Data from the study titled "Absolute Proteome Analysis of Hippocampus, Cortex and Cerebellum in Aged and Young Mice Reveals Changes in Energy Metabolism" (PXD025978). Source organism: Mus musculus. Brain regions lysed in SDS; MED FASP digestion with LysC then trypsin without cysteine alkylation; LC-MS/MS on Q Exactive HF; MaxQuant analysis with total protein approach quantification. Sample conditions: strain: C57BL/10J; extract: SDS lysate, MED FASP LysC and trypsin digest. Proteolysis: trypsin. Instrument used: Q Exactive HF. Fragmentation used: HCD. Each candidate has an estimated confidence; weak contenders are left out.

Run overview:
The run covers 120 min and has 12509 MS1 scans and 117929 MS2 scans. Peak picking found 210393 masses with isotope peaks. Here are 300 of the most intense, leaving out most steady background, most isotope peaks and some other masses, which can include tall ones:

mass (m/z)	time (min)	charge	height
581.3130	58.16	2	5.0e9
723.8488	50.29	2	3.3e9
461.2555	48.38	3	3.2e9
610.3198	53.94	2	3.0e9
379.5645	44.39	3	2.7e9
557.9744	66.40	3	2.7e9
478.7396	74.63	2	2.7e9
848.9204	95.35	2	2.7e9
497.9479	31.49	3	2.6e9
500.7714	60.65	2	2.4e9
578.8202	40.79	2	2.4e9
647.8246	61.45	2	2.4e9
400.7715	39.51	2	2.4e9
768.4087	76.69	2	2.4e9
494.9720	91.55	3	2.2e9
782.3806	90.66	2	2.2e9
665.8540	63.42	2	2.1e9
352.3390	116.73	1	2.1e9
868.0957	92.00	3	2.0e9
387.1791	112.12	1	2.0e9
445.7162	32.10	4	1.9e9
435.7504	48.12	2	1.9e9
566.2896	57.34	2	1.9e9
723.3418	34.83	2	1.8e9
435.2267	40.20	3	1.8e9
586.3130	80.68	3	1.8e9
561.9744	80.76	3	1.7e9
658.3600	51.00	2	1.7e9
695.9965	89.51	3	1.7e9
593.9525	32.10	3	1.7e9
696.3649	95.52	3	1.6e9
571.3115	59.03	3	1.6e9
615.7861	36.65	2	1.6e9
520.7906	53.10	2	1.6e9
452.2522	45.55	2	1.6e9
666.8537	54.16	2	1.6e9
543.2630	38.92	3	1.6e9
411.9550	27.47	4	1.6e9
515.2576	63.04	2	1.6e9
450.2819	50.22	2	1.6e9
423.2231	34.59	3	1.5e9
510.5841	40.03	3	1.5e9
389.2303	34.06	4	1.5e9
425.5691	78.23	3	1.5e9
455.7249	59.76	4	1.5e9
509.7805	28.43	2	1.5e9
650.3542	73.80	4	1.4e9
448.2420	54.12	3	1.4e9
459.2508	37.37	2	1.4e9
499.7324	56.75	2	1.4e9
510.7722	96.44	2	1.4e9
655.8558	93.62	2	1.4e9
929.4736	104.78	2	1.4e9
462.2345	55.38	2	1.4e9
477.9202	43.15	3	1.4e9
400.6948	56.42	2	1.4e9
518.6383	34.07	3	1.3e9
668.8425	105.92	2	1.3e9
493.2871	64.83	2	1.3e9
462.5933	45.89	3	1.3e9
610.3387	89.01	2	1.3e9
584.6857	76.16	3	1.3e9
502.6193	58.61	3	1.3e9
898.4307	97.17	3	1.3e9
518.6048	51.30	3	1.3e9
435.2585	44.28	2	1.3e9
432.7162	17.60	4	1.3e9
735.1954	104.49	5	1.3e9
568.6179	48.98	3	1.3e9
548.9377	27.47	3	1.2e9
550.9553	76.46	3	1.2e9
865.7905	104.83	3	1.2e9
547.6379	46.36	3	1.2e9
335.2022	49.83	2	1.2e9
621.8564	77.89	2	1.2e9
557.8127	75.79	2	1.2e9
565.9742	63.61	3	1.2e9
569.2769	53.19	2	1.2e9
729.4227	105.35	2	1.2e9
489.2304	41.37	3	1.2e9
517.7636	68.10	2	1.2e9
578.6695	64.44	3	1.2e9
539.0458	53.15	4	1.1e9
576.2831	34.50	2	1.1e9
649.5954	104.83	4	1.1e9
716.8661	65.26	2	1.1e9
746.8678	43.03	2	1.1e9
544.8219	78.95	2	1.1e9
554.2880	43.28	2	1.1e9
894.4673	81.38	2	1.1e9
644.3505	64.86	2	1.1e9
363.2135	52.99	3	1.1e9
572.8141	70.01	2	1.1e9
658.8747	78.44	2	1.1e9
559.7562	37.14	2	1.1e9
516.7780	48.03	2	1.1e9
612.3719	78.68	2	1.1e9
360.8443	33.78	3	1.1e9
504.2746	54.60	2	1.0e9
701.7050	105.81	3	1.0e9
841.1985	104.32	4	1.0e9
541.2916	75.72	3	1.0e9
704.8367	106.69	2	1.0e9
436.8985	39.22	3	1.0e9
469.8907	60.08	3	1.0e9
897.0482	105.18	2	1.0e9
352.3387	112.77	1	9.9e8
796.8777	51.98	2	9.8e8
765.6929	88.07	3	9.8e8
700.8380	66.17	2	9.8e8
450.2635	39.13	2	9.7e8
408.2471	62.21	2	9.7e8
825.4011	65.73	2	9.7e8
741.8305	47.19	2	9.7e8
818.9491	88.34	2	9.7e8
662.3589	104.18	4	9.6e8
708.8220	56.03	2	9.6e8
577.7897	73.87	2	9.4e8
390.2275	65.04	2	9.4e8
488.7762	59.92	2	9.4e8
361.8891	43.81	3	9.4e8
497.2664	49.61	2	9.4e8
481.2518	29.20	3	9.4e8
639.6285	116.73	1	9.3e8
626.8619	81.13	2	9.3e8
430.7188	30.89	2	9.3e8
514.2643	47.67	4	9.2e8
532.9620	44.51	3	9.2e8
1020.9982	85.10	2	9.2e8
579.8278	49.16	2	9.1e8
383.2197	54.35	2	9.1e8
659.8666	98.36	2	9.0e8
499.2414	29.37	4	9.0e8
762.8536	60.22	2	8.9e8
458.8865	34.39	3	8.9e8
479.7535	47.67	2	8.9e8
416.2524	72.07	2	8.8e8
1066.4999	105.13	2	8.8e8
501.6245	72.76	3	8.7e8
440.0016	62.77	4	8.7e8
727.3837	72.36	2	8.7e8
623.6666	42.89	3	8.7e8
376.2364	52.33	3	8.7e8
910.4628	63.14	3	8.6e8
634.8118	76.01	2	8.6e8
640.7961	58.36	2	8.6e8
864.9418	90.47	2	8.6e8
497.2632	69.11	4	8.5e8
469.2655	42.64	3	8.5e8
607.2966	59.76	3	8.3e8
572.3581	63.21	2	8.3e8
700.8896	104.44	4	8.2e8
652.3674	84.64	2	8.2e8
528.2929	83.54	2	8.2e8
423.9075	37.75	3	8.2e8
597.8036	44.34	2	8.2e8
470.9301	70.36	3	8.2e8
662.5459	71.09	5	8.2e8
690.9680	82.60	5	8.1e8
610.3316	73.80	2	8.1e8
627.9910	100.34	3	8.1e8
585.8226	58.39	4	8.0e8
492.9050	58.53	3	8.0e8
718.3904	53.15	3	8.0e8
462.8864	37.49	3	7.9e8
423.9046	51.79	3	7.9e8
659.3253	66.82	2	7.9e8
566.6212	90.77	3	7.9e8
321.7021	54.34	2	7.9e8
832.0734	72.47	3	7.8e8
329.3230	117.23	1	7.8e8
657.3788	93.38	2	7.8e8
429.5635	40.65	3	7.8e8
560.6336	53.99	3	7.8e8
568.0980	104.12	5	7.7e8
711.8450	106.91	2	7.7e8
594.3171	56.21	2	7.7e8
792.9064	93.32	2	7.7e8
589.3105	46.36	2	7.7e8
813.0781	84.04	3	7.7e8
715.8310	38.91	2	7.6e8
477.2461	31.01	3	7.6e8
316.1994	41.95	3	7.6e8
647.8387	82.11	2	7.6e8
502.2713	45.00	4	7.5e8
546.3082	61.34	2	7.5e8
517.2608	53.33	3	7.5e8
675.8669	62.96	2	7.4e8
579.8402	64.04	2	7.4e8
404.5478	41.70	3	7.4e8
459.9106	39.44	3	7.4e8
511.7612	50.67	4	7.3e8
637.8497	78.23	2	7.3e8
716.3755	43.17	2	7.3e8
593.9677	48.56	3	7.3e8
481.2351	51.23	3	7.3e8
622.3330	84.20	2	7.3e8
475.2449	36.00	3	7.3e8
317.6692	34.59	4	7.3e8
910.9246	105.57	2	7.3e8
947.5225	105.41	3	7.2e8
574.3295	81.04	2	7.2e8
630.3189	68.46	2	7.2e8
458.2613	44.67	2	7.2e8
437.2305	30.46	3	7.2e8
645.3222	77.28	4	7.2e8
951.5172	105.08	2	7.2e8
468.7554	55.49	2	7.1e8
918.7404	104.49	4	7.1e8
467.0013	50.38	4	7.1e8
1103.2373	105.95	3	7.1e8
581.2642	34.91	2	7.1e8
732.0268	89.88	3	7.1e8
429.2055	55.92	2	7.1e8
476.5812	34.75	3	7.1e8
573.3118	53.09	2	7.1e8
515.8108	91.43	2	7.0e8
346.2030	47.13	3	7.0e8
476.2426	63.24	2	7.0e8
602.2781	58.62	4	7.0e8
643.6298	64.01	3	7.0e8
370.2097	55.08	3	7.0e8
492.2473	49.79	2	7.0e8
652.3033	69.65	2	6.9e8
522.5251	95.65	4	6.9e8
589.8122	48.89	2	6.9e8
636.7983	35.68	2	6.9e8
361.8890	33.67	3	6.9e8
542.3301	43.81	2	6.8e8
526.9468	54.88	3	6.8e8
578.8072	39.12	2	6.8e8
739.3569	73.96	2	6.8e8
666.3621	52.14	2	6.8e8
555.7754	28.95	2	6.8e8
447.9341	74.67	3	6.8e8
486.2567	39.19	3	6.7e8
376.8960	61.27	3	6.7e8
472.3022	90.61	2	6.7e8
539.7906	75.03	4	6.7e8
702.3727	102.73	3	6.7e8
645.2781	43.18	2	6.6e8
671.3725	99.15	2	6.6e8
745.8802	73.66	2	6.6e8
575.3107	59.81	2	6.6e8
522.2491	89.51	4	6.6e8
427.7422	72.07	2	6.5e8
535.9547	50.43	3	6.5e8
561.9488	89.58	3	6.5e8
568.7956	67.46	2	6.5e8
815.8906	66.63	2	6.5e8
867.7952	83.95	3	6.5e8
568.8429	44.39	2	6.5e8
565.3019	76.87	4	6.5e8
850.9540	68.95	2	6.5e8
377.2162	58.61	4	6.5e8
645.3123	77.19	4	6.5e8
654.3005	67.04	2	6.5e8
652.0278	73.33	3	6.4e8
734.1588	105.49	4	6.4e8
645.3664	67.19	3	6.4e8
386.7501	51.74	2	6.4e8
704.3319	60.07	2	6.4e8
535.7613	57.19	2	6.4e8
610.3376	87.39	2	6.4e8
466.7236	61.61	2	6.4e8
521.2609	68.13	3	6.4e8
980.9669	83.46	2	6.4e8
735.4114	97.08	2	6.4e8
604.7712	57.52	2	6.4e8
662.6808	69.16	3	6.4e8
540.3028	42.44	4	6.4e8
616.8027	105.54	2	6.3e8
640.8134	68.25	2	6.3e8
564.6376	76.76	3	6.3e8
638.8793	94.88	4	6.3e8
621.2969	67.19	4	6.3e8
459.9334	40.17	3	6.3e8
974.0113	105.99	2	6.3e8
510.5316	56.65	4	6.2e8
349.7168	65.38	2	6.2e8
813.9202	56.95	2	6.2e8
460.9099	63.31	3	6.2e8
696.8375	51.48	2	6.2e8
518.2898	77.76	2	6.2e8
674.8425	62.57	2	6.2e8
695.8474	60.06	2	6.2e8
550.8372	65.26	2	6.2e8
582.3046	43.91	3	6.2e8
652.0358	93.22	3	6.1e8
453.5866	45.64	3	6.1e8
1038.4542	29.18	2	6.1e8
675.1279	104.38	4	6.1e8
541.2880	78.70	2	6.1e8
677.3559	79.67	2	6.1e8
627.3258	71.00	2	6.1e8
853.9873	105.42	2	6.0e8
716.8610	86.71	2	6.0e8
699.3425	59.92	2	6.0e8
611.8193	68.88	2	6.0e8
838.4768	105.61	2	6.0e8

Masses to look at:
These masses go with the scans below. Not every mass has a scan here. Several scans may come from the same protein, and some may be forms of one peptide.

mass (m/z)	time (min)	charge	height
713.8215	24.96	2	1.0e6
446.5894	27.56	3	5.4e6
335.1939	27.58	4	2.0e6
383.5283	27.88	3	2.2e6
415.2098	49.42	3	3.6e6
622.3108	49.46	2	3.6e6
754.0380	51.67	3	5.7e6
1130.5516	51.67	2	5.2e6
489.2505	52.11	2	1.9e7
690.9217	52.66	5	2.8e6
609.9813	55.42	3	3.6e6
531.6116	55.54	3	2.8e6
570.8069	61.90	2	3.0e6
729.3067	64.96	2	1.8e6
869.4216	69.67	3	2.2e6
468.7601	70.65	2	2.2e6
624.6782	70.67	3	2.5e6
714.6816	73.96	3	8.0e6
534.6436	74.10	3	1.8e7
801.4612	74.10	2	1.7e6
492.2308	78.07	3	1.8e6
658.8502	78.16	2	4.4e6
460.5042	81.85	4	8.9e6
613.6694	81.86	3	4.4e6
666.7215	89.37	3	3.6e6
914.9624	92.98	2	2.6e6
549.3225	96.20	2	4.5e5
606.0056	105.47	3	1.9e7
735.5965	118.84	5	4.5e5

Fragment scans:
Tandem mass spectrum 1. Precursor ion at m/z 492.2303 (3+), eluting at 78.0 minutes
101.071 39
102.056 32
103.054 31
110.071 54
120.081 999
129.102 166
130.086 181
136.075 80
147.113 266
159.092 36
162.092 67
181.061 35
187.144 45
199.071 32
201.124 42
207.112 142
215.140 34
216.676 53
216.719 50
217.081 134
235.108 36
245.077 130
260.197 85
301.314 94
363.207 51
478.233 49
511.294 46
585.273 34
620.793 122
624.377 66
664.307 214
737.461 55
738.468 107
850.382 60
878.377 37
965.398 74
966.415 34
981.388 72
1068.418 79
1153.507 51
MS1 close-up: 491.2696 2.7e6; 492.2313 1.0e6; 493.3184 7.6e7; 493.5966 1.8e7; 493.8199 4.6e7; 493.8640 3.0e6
Fragment ions:
m/z 147.113: y1+
m/z 260.197: y2+
m/z 363.207: y3+
m/z 478.233: y4+
m/z 585.273: y9++
m/z 620.793: y10++
m/z 664.307: y11++
m/z 235.108: b2+
m/z 129.102: y1-H2O+
m/z 130.086: y1-NH3+
m/z 207.112: a2+
m/z 120.081: imm(F)
m/z 159.092: imm(W)
Peptide call: FSASRFWDDCIK, 0.99
Protein: Long-chain fatty acid transport protein 4 (Slc27a4, Q91VE0)

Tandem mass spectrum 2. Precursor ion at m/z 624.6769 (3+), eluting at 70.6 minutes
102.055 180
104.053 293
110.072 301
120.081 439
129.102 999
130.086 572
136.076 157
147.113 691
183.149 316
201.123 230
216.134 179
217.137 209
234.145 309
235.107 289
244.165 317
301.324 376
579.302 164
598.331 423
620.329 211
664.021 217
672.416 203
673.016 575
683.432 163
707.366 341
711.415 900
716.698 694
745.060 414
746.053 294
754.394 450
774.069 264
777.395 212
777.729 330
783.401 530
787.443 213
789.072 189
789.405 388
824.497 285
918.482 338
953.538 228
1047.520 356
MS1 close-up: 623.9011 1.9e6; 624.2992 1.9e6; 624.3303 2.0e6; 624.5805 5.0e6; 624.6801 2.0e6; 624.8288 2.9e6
Fragment ions:
m/z 147.113: y1+
m/z 672.416: y5+
m/z 787.443: y6+
m/z 918.482: y7+
m/z 1047.520: y8+
m/z 598.331: b6+
m/z 711.415: b7+
m/z 824.497: b8+
m/z 953.538: b9+
m/z 129.102: y1-H2O+
m/z 130.086: y1-NH3+
m/z 102.055: a1+
m/z 104.053: imm(M)
Peptide call: ERLGAALIEMDQQLRK isolated at M+1, 0.90
Protein: Diacylglycerol kinase delta (Dgkd, E9PUQ8)

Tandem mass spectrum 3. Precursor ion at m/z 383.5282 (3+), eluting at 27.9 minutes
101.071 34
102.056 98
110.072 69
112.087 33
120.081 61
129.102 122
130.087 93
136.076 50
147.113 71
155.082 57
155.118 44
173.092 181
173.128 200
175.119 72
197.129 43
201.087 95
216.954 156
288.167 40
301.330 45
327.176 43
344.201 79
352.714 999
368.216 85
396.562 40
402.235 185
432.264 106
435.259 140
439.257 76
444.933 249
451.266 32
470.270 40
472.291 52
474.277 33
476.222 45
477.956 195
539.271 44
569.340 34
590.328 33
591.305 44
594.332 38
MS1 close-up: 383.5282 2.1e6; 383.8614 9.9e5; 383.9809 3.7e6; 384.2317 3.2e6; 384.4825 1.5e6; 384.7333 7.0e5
Fragment ions:
m/z 175.119: y1+
m/z 451.266: y3+
m/z 352.714: y5++
m/z 539.271: y8++
m/z 201.087: b2+
m/z 344.201: y5-NH3++
m/z 173.092: a2+
m/z 102.056: imm(E)
m/z 112.087: imm(R-NH3)
m/z 136.076: imm(Y)
Peptide call: AEEDPRLYR, 0.99
Protein: Membrane-associated phosphatidylinositol transfer protein 1 (Pitpnm1, O35954)

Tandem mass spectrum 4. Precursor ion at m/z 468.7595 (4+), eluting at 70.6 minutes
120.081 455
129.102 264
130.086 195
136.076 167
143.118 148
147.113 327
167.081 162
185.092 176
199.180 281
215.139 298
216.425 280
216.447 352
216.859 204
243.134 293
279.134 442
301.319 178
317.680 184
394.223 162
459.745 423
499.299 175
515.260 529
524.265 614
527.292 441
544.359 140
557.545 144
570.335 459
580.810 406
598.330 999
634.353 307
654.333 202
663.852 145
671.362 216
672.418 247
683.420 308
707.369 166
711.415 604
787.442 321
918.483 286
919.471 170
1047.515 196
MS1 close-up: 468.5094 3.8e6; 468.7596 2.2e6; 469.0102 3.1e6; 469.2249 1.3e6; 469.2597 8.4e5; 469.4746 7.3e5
Fragment ions:
m/z 147.113: y1+
m/z 544.359: y4+
m/z 672.418: y5+
m/z 787.442: y6+
m/z 394.223: y6++
m/z 918.483: y7+
m/z 459.745: y7++
m/z 524.265: y8++
m/z 580.810: y9++
m/z 527.292: b5+
m/z 598.330: b6+
m/z 711.415: b7+
m/z 129.102: y1-H2O+
m/z 130.086: y1-NH3+
m/z 515.260: y8-H2O++
m/z 499.299: a5+
m/z 570.335: a6+
m/z 683.420: a7+
m/z 215.139: internal-IE-CO
m/z 243.134: internal-IE
Peptide call: ERLGAALIEMDQQLRK isolated at M+1, 0.99
Protein: Diacylglycerol kinase delta (Dgkd, E9PUQ8)

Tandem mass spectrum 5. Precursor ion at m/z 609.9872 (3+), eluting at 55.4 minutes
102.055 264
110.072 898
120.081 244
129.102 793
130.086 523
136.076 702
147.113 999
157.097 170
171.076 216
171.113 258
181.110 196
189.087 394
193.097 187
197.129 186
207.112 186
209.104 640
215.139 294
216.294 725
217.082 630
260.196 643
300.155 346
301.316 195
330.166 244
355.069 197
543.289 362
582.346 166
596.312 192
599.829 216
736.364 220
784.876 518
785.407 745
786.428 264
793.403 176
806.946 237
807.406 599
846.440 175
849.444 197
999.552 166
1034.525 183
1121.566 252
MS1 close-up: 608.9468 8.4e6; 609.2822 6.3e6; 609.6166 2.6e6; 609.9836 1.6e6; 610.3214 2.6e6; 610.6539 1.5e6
Fragment ions: no ion series assigned
Peptide call: unidentified

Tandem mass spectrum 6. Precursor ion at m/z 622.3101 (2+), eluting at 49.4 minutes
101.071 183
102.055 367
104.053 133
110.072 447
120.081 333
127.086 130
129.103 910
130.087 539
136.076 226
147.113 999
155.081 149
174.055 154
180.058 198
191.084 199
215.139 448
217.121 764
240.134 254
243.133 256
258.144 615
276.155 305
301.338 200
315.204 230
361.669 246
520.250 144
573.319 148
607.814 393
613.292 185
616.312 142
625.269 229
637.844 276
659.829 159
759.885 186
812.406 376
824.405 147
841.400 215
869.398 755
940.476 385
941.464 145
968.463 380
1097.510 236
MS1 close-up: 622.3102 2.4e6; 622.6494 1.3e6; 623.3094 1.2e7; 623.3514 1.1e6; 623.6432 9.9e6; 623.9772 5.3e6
Fragment ions:
m/z 147.113: y1+
m/z 276.155: y2+
m/z 361.669: b6++
m/z 869.398: b7+
m/z 968.463: b8+
m/z 1097.510: b9+
m/z 129.103: y1-H2O+
m/z 130.087: y1-NH3+
m/z 258.144: y2-H2O+
m/z 841.400: a7+
m/z 940.476: a8+
m/z 102.055: imm(E)
m/z 120.081: imm(F)
m/z 136.076: imm(Y)
Peptide call: TRYTCPFVEK, 0.99
Protein: Membrane-associated phosphatidylinositol transfer protein 1 (Pitpnm1, O35954)

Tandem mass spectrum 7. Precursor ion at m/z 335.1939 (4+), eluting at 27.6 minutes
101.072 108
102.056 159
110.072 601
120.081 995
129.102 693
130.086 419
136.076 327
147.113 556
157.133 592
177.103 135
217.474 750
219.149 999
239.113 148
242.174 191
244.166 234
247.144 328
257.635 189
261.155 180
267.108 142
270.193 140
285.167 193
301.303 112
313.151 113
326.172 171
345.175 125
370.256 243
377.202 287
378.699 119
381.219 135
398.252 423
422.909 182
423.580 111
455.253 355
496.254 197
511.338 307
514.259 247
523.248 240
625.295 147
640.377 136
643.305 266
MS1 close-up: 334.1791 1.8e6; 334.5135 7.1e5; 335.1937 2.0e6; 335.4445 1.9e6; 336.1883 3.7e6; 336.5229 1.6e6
Fragment ions:
m/z 147.113: y1+
m/z 377.202: y3+
m/z 514.259: y4+
m/z 257.635: y4++
m/z 643.305: y5+
m/z 378.699: y6++
m/z 422.909: y10+++
m/z 129.102: y1-H2O+
m/z 130.086: y1-NH3+
m/z 496.254: y4-H2O+
m/z 625.295: y5-H2O+
m/z 313.151: y5-H2O++
m/z 157.133: a2+
m/z 398.252: internal-IRQ
m/z 511.338: internal-IRQI
m/z 101.072: imm(Q)
m/z 102.056: imm(E)
m/z 110.072: imm(H)
Peptide call: AIRQIIEHTEK, 0.99
Protein: Diacylglycerol kinase delta (Dgkd, E9PUQ8)

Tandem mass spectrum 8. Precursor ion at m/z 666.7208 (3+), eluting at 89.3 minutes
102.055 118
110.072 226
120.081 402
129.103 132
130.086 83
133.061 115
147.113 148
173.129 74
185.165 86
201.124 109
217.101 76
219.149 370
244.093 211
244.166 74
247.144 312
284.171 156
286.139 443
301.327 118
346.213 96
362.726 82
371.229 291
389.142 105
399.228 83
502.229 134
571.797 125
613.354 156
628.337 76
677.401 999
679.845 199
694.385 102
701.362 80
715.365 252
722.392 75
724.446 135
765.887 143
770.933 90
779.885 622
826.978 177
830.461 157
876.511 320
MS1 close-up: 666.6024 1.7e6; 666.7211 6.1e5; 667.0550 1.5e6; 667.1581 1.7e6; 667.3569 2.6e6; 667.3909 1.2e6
Fragment ions:
m/z 147.113: y1+
m/z 677.401: y12++
m/z 826.978: y15++
m/z 876.511: y16++
m/z 247.144: b2+
m/z 346.213: b3+
m/z 129.103: y1-H2O+
m/z 130.086: y1-NH3+
m/z 219.149: a2+
m/z 286.139: internal-GID
m/z 120.081: imm(F)
Peptide call: FVVLADPRQAGIDSLLRK, 0.60
Protein: Trafficking protein particle complex subunit 4 (Trappc4, Q9ES56), if the peptide is right

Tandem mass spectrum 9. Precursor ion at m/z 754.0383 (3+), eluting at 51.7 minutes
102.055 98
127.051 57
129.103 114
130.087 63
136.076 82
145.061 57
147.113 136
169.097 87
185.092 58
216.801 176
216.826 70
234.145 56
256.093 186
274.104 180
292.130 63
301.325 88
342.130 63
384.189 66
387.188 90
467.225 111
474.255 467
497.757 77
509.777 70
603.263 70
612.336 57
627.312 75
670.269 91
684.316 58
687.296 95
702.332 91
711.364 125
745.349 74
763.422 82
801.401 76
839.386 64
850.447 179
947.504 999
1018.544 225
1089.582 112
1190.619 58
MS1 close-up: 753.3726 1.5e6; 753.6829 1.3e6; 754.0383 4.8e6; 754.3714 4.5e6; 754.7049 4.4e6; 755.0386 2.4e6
Fragment ions:
m/z 147.113: y1+
m/z 763.422: y7+
m/z 850.447: y8+
m/z 947.504: y9+
m/z 474.255: y9++
m/z 1018.544: y10+
m/z 509.777: y10++
m/z 1089.582: y11+
m/z 1190.619: y12+
m/z 145.061: b2+
m/z 274.104: b3+
m/z 387.188: b4+
m/z 687.296: b7+
m/z 129.103: y1-H2O+
m/z 130.087: y1-NH3+
m/z 127.051: b2-H2O+
m/z 256.093: b3-H2O+
m/z 670.269: b7-NH3+
m/z 169.097: internal-PA
m/z 185.092: internal-PS
m/z 384.189: internal-PASQ
m/z 603.263: internal-PSTTSE
m/z 102.055: imm(E)
Peptide call: GSELGNEPASQTAAPSTTSEVVK, 0.99
Protein: Membrane-associated phosphatidylinositol transfer protein 1 (Pitpnm1, O35954)

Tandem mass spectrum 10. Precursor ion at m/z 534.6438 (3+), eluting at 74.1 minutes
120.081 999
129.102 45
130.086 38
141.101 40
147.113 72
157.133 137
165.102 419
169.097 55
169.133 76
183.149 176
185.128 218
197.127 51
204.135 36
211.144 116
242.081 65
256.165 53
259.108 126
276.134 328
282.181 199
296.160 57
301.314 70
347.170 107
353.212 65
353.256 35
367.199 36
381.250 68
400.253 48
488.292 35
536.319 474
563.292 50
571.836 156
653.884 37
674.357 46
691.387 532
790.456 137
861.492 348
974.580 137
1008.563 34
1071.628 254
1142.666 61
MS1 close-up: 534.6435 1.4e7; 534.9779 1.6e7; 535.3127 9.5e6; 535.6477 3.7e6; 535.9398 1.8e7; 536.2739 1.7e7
Fragment ions:
m/z 147.113: y1+
m/z 691.387: y5+
m/z 790.456: y6+
m/z 861.492: y7+
m/z 974.580: y8+
m/z 1071.628: y9+
m/z 536.319: y9++
m/z 1142.666: y10+
m/z 571.836: y10++
m/z 276.134: b2+
m/z 347.170: b3+
m/z 129.102: y1-H2O+
m/z 130.086: y1-NH3+
m/z 674.357: y5-NH3+
m/z 259.108: b2-NH3+
m/z 141.101: internal-AP-CO
m/z 157.133: internal-AI-CO
m/z 169.097: internal-AP
m/z 169.133: internal-VP-CO
m/z 183.149: internal-PL-CO
m/z 185.128: internal-AI
m/z 197.127: internal-VP
m/z 211.144: internal-PL
m/z 256.165: internal-AIA
m/z 282.181: internal-IAP
m/z 381.250: internal-PLAV
m/z 120.081: imm(F)
Peptide call: FQAIAPLAVPRYQK, 0.99
Protein: Membrane-associated phosphatidylinositol transfer protein 1 (Pitpnm1, O35954)

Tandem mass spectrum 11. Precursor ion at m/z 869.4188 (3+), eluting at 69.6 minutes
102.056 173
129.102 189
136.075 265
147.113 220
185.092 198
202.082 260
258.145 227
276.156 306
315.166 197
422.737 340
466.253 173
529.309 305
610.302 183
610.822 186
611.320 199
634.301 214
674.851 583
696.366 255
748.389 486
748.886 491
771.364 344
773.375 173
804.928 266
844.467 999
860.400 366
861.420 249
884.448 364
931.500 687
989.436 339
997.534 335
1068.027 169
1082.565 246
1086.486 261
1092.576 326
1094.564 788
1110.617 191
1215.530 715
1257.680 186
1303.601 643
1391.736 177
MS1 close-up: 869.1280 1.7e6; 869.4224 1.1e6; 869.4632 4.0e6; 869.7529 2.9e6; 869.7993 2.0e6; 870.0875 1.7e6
Fragment ions:
m/z 147.113: y1+
m/z 276.156: y2+
m/z 529.309: y4+
m/z 844.467: y7+
m/z 422.737: y7++
m/z 931.500: y8+
m/z 466.253: y8++
m/z 1094.564: y9+
m/z 1391.736: y12+
m/z 696.366: y12++
m/z 1086.486: b9+
m/z 1215.530: b10+
m/z 129.102: y1-H2O+
m/z 258.145: y2-H2O+
m/z 102.056: a1+
m/z 185.092: internal-PS
m/z 136.075: imm(Y)
Peptide call: ERPQLTECEEPSIYSPAFPREK, 0.90
Protein: Membrane-associated phosphatidylinositol transfer protein 1 (Pitpnm1, O35954)
Probably mixed in: LAHRVSALEDQQFLIIHATADEK (3+), giving y6+ 634.301, y7+ 771.364, y8+ 884.448, y9+ 997.534, b10+ 1092.576, y10+ 1110.617, y11+ 1257.680

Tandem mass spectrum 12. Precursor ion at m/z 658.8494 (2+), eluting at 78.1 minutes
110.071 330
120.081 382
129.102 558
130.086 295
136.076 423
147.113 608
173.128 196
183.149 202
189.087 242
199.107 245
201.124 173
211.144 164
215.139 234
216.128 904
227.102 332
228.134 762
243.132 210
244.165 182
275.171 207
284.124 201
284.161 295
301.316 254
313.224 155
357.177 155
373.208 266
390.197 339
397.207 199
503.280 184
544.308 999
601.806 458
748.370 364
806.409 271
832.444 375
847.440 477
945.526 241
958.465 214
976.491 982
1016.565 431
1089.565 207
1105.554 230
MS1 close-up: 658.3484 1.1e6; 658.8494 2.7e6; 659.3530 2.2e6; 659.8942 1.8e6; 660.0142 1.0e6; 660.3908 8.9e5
Fragment ions:
m/z 147.113: y1+
m/z 748.370: y6+
m/z 847.440: y7+
m/z 976.491: y8+
m/z 1089.565: y9+
m/z 228.134: b3+
m/z 129.102: y1-H2O+
m/z 130.086: y1-NH3+
m/z 958.465: y8-H2O+
Peptide call: GGLIEVTEEELK, 0.90
Protein: Cytochrome b5 reductase 4 (Cyb5r4, Q3TDX8)

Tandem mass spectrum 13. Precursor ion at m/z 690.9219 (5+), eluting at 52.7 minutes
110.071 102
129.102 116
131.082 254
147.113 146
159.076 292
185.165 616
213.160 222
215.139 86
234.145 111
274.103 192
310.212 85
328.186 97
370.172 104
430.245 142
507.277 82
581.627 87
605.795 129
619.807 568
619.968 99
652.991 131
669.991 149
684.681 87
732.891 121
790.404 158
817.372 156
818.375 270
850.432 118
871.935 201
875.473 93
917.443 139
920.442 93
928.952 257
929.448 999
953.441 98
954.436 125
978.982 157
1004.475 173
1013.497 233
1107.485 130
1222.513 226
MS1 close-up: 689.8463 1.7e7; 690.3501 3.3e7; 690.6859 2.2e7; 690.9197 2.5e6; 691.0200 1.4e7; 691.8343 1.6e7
Fragment ions:
m/z 147.113: y1+
m/z 129.102: y1-H2O+
m/z 110.071: imm(H)
Peptide call: SREESSGEGSGVEILANRPYTDGPGGN[Deamidated]GQYTHK, 0.30 / SREESSGEGSGVEILAN[Deamidated]RPYTDGPGGNGQYTHK, 0.05
Protein: Membrane-associated phosphatidylinositol transfer protein 1 (Pitpnm1, O35954), if the peptide is right

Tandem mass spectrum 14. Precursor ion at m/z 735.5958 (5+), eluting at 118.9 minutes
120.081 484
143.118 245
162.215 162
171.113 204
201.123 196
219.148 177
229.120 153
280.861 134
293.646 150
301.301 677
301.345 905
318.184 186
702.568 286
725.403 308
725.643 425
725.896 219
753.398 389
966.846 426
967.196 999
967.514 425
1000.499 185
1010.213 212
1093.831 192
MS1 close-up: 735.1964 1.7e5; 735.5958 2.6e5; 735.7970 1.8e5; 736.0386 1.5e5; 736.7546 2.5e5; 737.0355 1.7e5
Fragment ions: no ion series assigned
Peptide call: unidentified

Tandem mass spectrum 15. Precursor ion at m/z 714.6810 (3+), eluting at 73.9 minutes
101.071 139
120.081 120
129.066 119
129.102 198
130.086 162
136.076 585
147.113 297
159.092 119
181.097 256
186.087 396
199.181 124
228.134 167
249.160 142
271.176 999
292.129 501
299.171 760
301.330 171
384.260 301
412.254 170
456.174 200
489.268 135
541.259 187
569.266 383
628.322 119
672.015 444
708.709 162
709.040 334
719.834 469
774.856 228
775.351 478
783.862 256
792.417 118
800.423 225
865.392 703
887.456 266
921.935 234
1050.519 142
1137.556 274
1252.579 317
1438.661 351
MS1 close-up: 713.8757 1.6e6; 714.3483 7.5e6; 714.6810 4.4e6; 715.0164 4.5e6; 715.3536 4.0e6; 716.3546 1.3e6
Fragment ions:
m/z 147.113: y1+
m/z 800.423: y7+
m/z 887.456: y8+
m/z 1050.519: y9+
m/z 1137.556: y10+
m/z 1252.579: y11+
m/z 719.834: y12++
m/z 783.862: y13++
m/z 865.392: y14++
m/z 921.935: y15++
m/z 129.066: b2+
m/z 186.087: b3+
m/z 299.171: b4+
m/z 412.254: b5+
m/z 1438.661: b13+
m/z 129.102: y1-H2O+
m/z 130.086: y1-NH3+
m/z 774.856: y13-H2O++
m/z 775.351: y13-NH3++
m/z 101.071: a2+
m/z 271.176: a4+
m/z 384.260: a5+
m/z 228.134: internal-GGL
m/z 292.129: internal-YQ
m/z 136.076: imm(Y)
m/z 159.092: imm(W)
Peptide call: AGGLIYQWDSYSPRAEAEK isolated at M+1, 0.99
Protein: Trafficking protein particle complex subunit 4 (Trappc4, Q9ES56)

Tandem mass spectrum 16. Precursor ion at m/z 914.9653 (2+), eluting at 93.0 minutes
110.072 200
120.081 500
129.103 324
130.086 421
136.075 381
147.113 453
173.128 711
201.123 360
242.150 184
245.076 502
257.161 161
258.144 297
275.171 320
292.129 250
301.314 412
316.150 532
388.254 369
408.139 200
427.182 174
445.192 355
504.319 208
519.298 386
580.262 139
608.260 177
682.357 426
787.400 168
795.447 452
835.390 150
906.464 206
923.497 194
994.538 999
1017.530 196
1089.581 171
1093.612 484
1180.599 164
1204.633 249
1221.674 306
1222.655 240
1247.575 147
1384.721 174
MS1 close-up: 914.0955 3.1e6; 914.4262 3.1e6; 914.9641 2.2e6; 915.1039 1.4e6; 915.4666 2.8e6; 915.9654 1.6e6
Fragment ions:
m/z 147.113: y1+
m/z 275.171: y2+
m/z 388.254: y3+
m/z 519.298: y4+
m/z 682.357: y5+
m/z 795.447: y6+
m/z 923.497: y7+
m/z 994.538: y8+
m/z 1093.612: y9+
m/z 1221.674: y10+
m/z 1384.721: y11+
m/z 201.123: b2+
m/z 316.150: b3+
m/z 445.192: b4+
m/z 608.260: b5+
m/z 835.390: b7+
m/z 129.103: y1-H2O+
m/z 130.086: y1-NH3+
m/z 257.161: y2-H2O+
m/z 258.144: y2-NH3+
m/z 1204.633: y10-NH3+
m/z 427.182: b4-H2O+
m/z 173.128: a2+
m/z 580.262: a5+
m/z 906.464: prec-NH3++
m/z 242.150: internal-QL
m/z 245.076: internal-DE
m/z 292.129: internal-YQ
m/z 408.139: internal-DEY
m/z 136.075: imm(Y)
Peptide call: SLDEYQVAQLYMIQK, 0.99
Protein: Membrane-associated phosphatidylinositol transfer protein 1 (Pitpnm1, O35954)

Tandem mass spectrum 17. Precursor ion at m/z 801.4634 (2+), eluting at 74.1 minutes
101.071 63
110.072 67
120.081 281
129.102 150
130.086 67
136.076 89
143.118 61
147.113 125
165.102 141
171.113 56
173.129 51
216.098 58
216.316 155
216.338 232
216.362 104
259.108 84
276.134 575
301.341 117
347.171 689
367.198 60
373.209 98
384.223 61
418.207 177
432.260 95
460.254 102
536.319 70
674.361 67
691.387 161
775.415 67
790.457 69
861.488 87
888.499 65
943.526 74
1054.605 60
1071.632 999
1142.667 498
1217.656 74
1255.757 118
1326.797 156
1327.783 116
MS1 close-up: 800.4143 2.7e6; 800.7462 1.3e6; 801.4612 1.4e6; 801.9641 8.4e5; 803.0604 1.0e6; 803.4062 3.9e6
The same neutral mass as scan 10, in a different charge state and at about the same time. Shared peaks include scan 10's b3+, y1+, y5+, y6+, y7+, y9+, y9++ and y10+.
Fragment ions:
m/z 147.113: y1+
m/z 691.387: y5+
m/z 790.457: y6+
m/z 861.488: y7+
m/z 1071.632: y9+
m/z 536.319: y9++
m/z 1142.667: y10+
m/z 1255.757: y11+
m/z 1326.797: y12+
m/z 276.134: b2+
m/z 347.171: b3+
m/z 460.254: b4+
m/z 129.102: y1-H2O+
m/z 130.086: y1-NH3+
m/z 674.361: y5-NH3+
m/z 1054.605: y9-NH3+
m/z 259.108: b2-NH3+
m/z 432.260: a4+
m/z 143.118: internal-AV-CO
m/z 171.113: internal-AV
m/z 384.223: internal-QAIA
m/z 101.071: imm(Q)
m/z 120.081: imm(F)
m/z 136.076: imm(Y)
Peptide call: FQAIAPLAVPRYQK, 0.99
Protein: Membrane-associated phosphatidylinositol transfer protein 1 (Pitpnm1, O35954)

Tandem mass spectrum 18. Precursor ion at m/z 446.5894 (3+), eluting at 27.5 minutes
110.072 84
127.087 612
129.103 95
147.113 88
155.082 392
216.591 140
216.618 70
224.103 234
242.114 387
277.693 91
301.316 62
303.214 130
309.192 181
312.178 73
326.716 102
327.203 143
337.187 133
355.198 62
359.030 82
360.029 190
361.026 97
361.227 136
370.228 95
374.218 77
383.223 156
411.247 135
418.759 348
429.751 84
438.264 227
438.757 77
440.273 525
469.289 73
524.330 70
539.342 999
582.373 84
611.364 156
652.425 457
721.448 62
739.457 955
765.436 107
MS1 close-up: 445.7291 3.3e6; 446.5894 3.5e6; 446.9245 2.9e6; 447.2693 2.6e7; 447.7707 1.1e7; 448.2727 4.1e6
Fragment ions:
m/z 147.113: y1+
m/z 469.289: b4+
m/z 582.373: b5+
m/z 129.103: y1-H2O+
m/z 110.072: imm(H)
Peptide call: AIRQIIEHTEK, 0.90
Protein: Diacylglycerol kinase delta (Dgkd, E9PUQ8)

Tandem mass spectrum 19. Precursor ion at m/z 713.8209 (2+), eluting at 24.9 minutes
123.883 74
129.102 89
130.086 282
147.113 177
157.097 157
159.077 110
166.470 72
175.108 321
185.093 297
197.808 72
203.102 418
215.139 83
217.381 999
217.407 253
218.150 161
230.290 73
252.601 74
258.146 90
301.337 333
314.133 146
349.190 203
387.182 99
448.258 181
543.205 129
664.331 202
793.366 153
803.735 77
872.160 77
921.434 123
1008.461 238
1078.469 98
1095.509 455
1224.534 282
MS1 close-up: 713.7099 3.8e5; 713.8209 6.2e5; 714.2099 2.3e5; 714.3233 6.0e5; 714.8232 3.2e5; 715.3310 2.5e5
Fragment ions:
m/z 147.113: y1+
m/z 218.150: y2+
m/z 349.190: y3+
m/z 448.258: y4+
m/z 664.331: y6+
m/z 793.366: y7+
m/z 921.434: y8+
m/z 1008.461: y9+
m/z 1095.509: y10+
m/z 1224.534: y11+
m/z 203.102: b2+
m/z 1078.469: b10+
m/z 129.102: y1-H2O+
m/z 130.086: y1-NH3+
m/z 185.093: b2-H2O+
m/z 314.133: b3-H2O+
m/z 175.108: a2+
Peptide call: TTESSQESEVMAK, 0.99
Protein: Diacylglycerol kinase delta (Dgkd, E9PUQ8)

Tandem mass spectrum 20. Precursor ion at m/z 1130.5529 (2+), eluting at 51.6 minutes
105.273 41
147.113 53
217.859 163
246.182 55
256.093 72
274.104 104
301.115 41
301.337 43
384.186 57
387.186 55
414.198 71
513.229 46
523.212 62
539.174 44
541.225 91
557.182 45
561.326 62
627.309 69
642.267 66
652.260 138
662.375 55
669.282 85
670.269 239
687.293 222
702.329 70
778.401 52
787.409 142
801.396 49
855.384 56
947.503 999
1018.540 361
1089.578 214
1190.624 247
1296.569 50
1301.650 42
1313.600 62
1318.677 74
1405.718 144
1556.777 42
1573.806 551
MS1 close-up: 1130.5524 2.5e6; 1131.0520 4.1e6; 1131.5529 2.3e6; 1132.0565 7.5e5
Same neutral mass as scan 9, in a different charge state and at about the same time. Shared peaks include that scan's b3+, b4+, b7+, y1+, y9+, y10+, y11+ and y12+.
Fragment ions:
m/z 147.113: y1+
m/z 246.182: y2+
m/z 561.326: y5+
m/z 662.375: y6+
m/z 947.503: y9+
m/z 1018.540: y10+
m/z 1089.578: y11+
m/z 1190.624: y12+
m/z 1318.677: y13+
m/z 1405.718: y14+
m/z 1573.806: y16+
m/z 787.409: y16++
m/z 274.104: b3+
m/z 387.186: b4+
m/z 687.293: b7+
m/z 855.384: b9+
m/z 1313.600: b14+
m/z 1301.650: y13-NH3+
m/z 1556.777: y16-NH3+
m/z 778.401: y16-H2O++
m/z 256.093: b3-H2O+
m/z 541.225: b6-NH3+
m/z 669.282: b7-H2O+
m/z 670.269: b7-NH3+
m/z 1296.569: b14-NH3+
m/z 301.115: internal-GNE
m/z 384.186: internal-PASQ
m/z 414.198: internal-ELGN
Peptide call: GSELGNEPASQTAAPSTTSEVVK, 0.99
Protein: Membrane-associated phosphatidylinositol transfer protein 1 (Pitpnm1, O35954)

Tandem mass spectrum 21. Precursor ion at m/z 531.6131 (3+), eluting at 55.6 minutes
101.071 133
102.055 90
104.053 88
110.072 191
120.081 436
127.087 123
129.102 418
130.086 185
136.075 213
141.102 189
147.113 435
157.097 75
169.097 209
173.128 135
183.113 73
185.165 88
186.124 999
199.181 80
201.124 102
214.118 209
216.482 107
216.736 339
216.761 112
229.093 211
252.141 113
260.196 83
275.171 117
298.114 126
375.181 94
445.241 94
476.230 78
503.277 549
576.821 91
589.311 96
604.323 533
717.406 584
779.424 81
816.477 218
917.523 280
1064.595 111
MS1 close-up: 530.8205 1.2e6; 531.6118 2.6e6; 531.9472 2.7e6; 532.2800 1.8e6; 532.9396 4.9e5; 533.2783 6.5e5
Fragment ions:
m/z 147.113: y1+
m/z 503.277: y4+
m/z 252.141: y4++
m/z 604.323: y5+
m/z 717.406: y6+
m/z 816.477: y7+
m/z 917.523: y8+
m/z 1064.595: y9+
m/z 214.118: b2+
m/z 129.102: y1-H2O+
m/z 130.086: y1-NH3+
m/z 186.124: a2+
m/z 173.128: internal-TV-CO
m/z 183.113: internal-TV-H2O
m/z 201.124: internal-TV
m/z 229.093: internal-NN
m/z 120.081: imm(F)
Peptide call: NVNNSFTVITPCRK, 0.99
Protein: Diacylglycerol kinase delta (Dgkd, E9PUQ8)

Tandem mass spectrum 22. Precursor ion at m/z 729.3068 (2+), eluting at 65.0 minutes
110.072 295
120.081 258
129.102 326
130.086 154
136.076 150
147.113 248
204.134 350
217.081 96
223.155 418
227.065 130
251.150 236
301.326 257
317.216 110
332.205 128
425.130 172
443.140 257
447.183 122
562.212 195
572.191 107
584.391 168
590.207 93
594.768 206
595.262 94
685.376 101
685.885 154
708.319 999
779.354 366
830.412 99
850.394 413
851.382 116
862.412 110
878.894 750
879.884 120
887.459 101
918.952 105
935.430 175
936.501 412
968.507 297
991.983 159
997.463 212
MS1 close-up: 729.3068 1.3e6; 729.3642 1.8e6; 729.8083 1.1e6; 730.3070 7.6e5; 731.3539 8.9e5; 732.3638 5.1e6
Fragment ions:
m/z 147.113: y1+
m/z 708.319: y6+
m/z 779.354: y7+
m/z 850.394: y8+
m/z 997.463: y9+
m/z 129.102: y1-H2O+
m/z 130.086: y1-NH3+
m/z 227.065: b2-H2O+
m/z 443.140: b4-H2O+
m/z 590.207: b5-H2O+
m/z 217.081: a2+
m/z 562.212: internal-PSFDD
m/z 120.081: imm(F)
Peptide call: EDDTFAAPSFDDK, 0.90
Protein: Diacylglycerol kinase delta (Dgkd, E9PUQ8)

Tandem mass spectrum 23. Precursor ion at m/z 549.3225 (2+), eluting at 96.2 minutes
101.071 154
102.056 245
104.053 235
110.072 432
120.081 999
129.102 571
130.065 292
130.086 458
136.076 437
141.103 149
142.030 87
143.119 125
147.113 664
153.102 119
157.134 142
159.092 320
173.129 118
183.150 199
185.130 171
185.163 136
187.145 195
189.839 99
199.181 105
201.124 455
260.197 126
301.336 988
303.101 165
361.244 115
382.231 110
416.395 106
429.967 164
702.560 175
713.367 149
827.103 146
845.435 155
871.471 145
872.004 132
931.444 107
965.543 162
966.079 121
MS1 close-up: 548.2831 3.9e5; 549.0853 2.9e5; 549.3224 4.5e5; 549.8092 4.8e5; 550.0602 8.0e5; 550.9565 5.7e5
Fragment ions: no ion series assigned
Peptide call: unidentified

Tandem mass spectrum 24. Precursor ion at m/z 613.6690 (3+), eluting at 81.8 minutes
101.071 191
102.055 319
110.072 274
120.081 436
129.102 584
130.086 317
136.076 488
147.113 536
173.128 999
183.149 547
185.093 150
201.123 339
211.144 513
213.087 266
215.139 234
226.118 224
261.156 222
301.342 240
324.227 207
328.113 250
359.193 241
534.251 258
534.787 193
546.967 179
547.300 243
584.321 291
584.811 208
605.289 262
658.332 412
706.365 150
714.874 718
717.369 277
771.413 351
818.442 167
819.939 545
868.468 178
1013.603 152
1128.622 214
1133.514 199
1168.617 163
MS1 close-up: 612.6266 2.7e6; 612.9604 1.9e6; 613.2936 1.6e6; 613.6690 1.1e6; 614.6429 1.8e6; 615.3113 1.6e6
Fragment ions:
m/z 147.113: y1+
m/z 359.193: y3+
m/z 658.332: y11++
m/z 714.874: y12++
m/z 771.413: y13++
m/z 819.939: y14++
m/z 546.967: y14+++
m/z 201.123: b2+
m/z 129.102: y1-H2O+
m/z 130.086: y1-NH3+
m/z 706.365: y12-NH3++
m/z 173.128: a2+
m/z 183.149: internal-PL-CO
m/z 185.093: internal-PD-CO
m/z 211.144: internal-PL
m/z 213.087: internal-PD
m/z 324.227: internal-PLL
m/z 101.071: imm(Q)
m/z 110.072: imm(H)
m/z 120.081: imm(F)
m/z 547.300: y14+++ M+1
Peptide call: TVPLLFASMVQRHPDK, 0.90
Protein: Long-chain fatty acid transport protein 4 (Slc27a4, Q91VE0)

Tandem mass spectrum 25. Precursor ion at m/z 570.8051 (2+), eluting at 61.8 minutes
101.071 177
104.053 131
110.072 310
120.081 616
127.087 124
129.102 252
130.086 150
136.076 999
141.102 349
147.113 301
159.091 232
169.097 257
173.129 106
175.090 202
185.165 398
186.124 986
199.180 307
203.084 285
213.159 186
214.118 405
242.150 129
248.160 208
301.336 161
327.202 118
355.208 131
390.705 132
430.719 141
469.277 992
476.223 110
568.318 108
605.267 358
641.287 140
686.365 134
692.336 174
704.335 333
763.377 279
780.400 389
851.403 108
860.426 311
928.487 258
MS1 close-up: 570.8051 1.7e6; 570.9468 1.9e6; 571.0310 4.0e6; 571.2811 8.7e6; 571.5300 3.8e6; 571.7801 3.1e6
Fragment ions:
m/z 147.113: y1+
m/z 469.277: y4+
m/z 203.084: b2+
m/z 129.102: y1-H2O+
m/z 130.086: y1-NH3+
m/z 175.090: a2+
m/z 101.071: imm(Q)
m/z 104.053: imm(M)
Peptide call: MALQLDPPQK, 0.45
Protein: Diacylglycerol kinase delta (Dgkd, E9PUQ8), if the peptide is right

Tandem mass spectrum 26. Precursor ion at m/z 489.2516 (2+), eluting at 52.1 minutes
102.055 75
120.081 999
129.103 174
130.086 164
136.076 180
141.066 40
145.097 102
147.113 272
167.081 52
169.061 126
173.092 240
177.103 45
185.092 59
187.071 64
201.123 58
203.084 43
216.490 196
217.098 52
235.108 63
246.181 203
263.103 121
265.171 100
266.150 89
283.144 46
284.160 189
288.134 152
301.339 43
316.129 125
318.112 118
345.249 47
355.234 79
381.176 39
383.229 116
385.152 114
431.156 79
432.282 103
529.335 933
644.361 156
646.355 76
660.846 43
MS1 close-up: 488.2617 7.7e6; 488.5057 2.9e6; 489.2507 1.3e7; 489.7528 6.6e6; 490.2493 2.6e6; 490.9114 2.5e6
Fragment ions:
m/z 147.113: y1+
m/z 246.181: y2+
m/z 345.249: y3+
m/z 432.282: y4+
m/z 529.335: y5+
m/z 265.171: y5++
m/z 644.361: y6+
m/z 187.071: b2+
m/z 129.103: y1-H2O+
m/z 130.086: y1-NH3+
m/z 169.061: b2-H2O+
m/z 316.129: b3-H2O+
m/z 431.156: b4-H2O+
m/z 102.055: a1+
m/z 167.081: internal-PS-H2O
m/z 185.092: internal-PS
m/z 235.108: internal-FD-CO
m/z 263.103: internal-FD
m/z 266.150: internal-PSV-H2O
m/z 284.160: internal-PSV
m/z 383.229: internal-PSVV
m/z 120.081: imm(F)
Peptide call: EGFDPSVVK, 0.99
Protein: Long-chain fatty acid transport protein 4 (Slc27a4, Q91VE0)

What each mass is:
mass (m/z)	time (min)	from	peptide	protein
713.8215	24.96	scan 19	TTESSQESEVMAK	Dgkd
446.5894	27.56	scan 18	AIRQIIEHTEK	Dgkd
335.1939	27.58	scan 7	AIRQIIEHTEK	Dgkd
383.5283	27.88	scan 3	AEEDPRLYR	Pitpnm1
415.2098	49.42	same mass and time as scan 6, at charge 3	TRYTCPFVEK	Pitpnm1
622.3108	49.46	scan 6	TRYTCPFVEK	Pitpnm1
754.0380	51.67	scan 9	GSELGNEPASQTAAPSTTSEVVK	Pitpnm1
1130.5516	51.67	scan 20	GSELGNEPASQTAAPSTTSEVVK	Pitpnm1
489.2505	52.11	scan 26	EGFDPSVVK	Slc27a4
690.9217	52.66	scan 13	SREESSGEGSGVEILANRPYTDGPGGN[Deamidated]GQYTHK (only a guess)	Pitpnm1, if the peptide is right
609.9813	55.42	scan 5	unknown	-
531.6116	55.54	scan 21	NVNNSFTVITPCRK	Dgkd
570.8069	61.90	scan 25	MALQLDPPQK (only a guess)	Dgkd, if the peptide is right
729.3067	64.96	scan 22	EDDTFAAPSFDDK	Dgkd
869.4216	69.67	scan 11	ERPQLTECEEPSIYSPAFPREK	Pitpnm1
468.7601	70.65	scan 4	ERLGAALIEMDQQLRK isolated at M+1	Dgkd
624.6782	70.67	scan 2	ERLGAALIEMDQQLRK isolated at M+1	Dgkd
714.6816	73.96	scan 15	AGGLIYQWDSYSPRAEAEK isolated at M+1	Trappc4
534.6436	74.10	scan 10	FQAIAPLAVPRYQK	Pitpnm1
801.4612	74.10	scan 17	FQAIAPLAVPRYQK	Pitpnm1
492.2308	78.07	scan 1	FSASRFWDDCIK	Slc27a4
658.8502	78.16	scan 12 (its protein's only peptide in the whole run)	GGLIEVTEEELK	Cyb5r4 (rests on one peptide)
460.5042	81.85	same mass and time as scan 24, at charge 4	TVPLLFASMVQRHPDK	Slc27a4
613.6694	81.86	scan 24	TVPLLFASMVQRHPDK	Slc27a4
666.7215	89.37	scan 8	FVVLADPRQAGIDSLLRK (uncertain)	Trappc4, if the peptide is right
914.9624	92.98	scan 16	SLDEYQVAQLYMIQK	Pitpnm1
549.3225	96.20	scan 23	unknown	-
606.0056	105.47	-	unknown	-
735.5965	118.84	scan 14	unknown	-

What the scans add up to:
- Scans 1, 24 and 26: 3 peptides of Long-chain fatty acid transport protein 4 (Slc27a4, Q91VE0). These scans cover residues 75-90, 314-325 and 604-612 of its 643 residues.
- Scans 2, 4, 7, 18, 19, 21 and 22: 5 peptides of Diacylglycerol kinase delta (Dgkd, E9PUQ8). These scans cover residues 110-123, 525-537, 619-629, 860-872 and 1072-1087 of its 1220 residues. Scan 25 may belong here too.
- Scans 3, 6, 9, 10, 11, 16, 17 and 20: 6 peptides of Membrane-associated phosphatidylinositol transfer protein 1 (Pitpnm1, O35954). These scans cover residues 13-27, 97-106, 155-163, 747-760, 804-826 and 881-902 of its 1243 residues. Scan 13 may belong here too.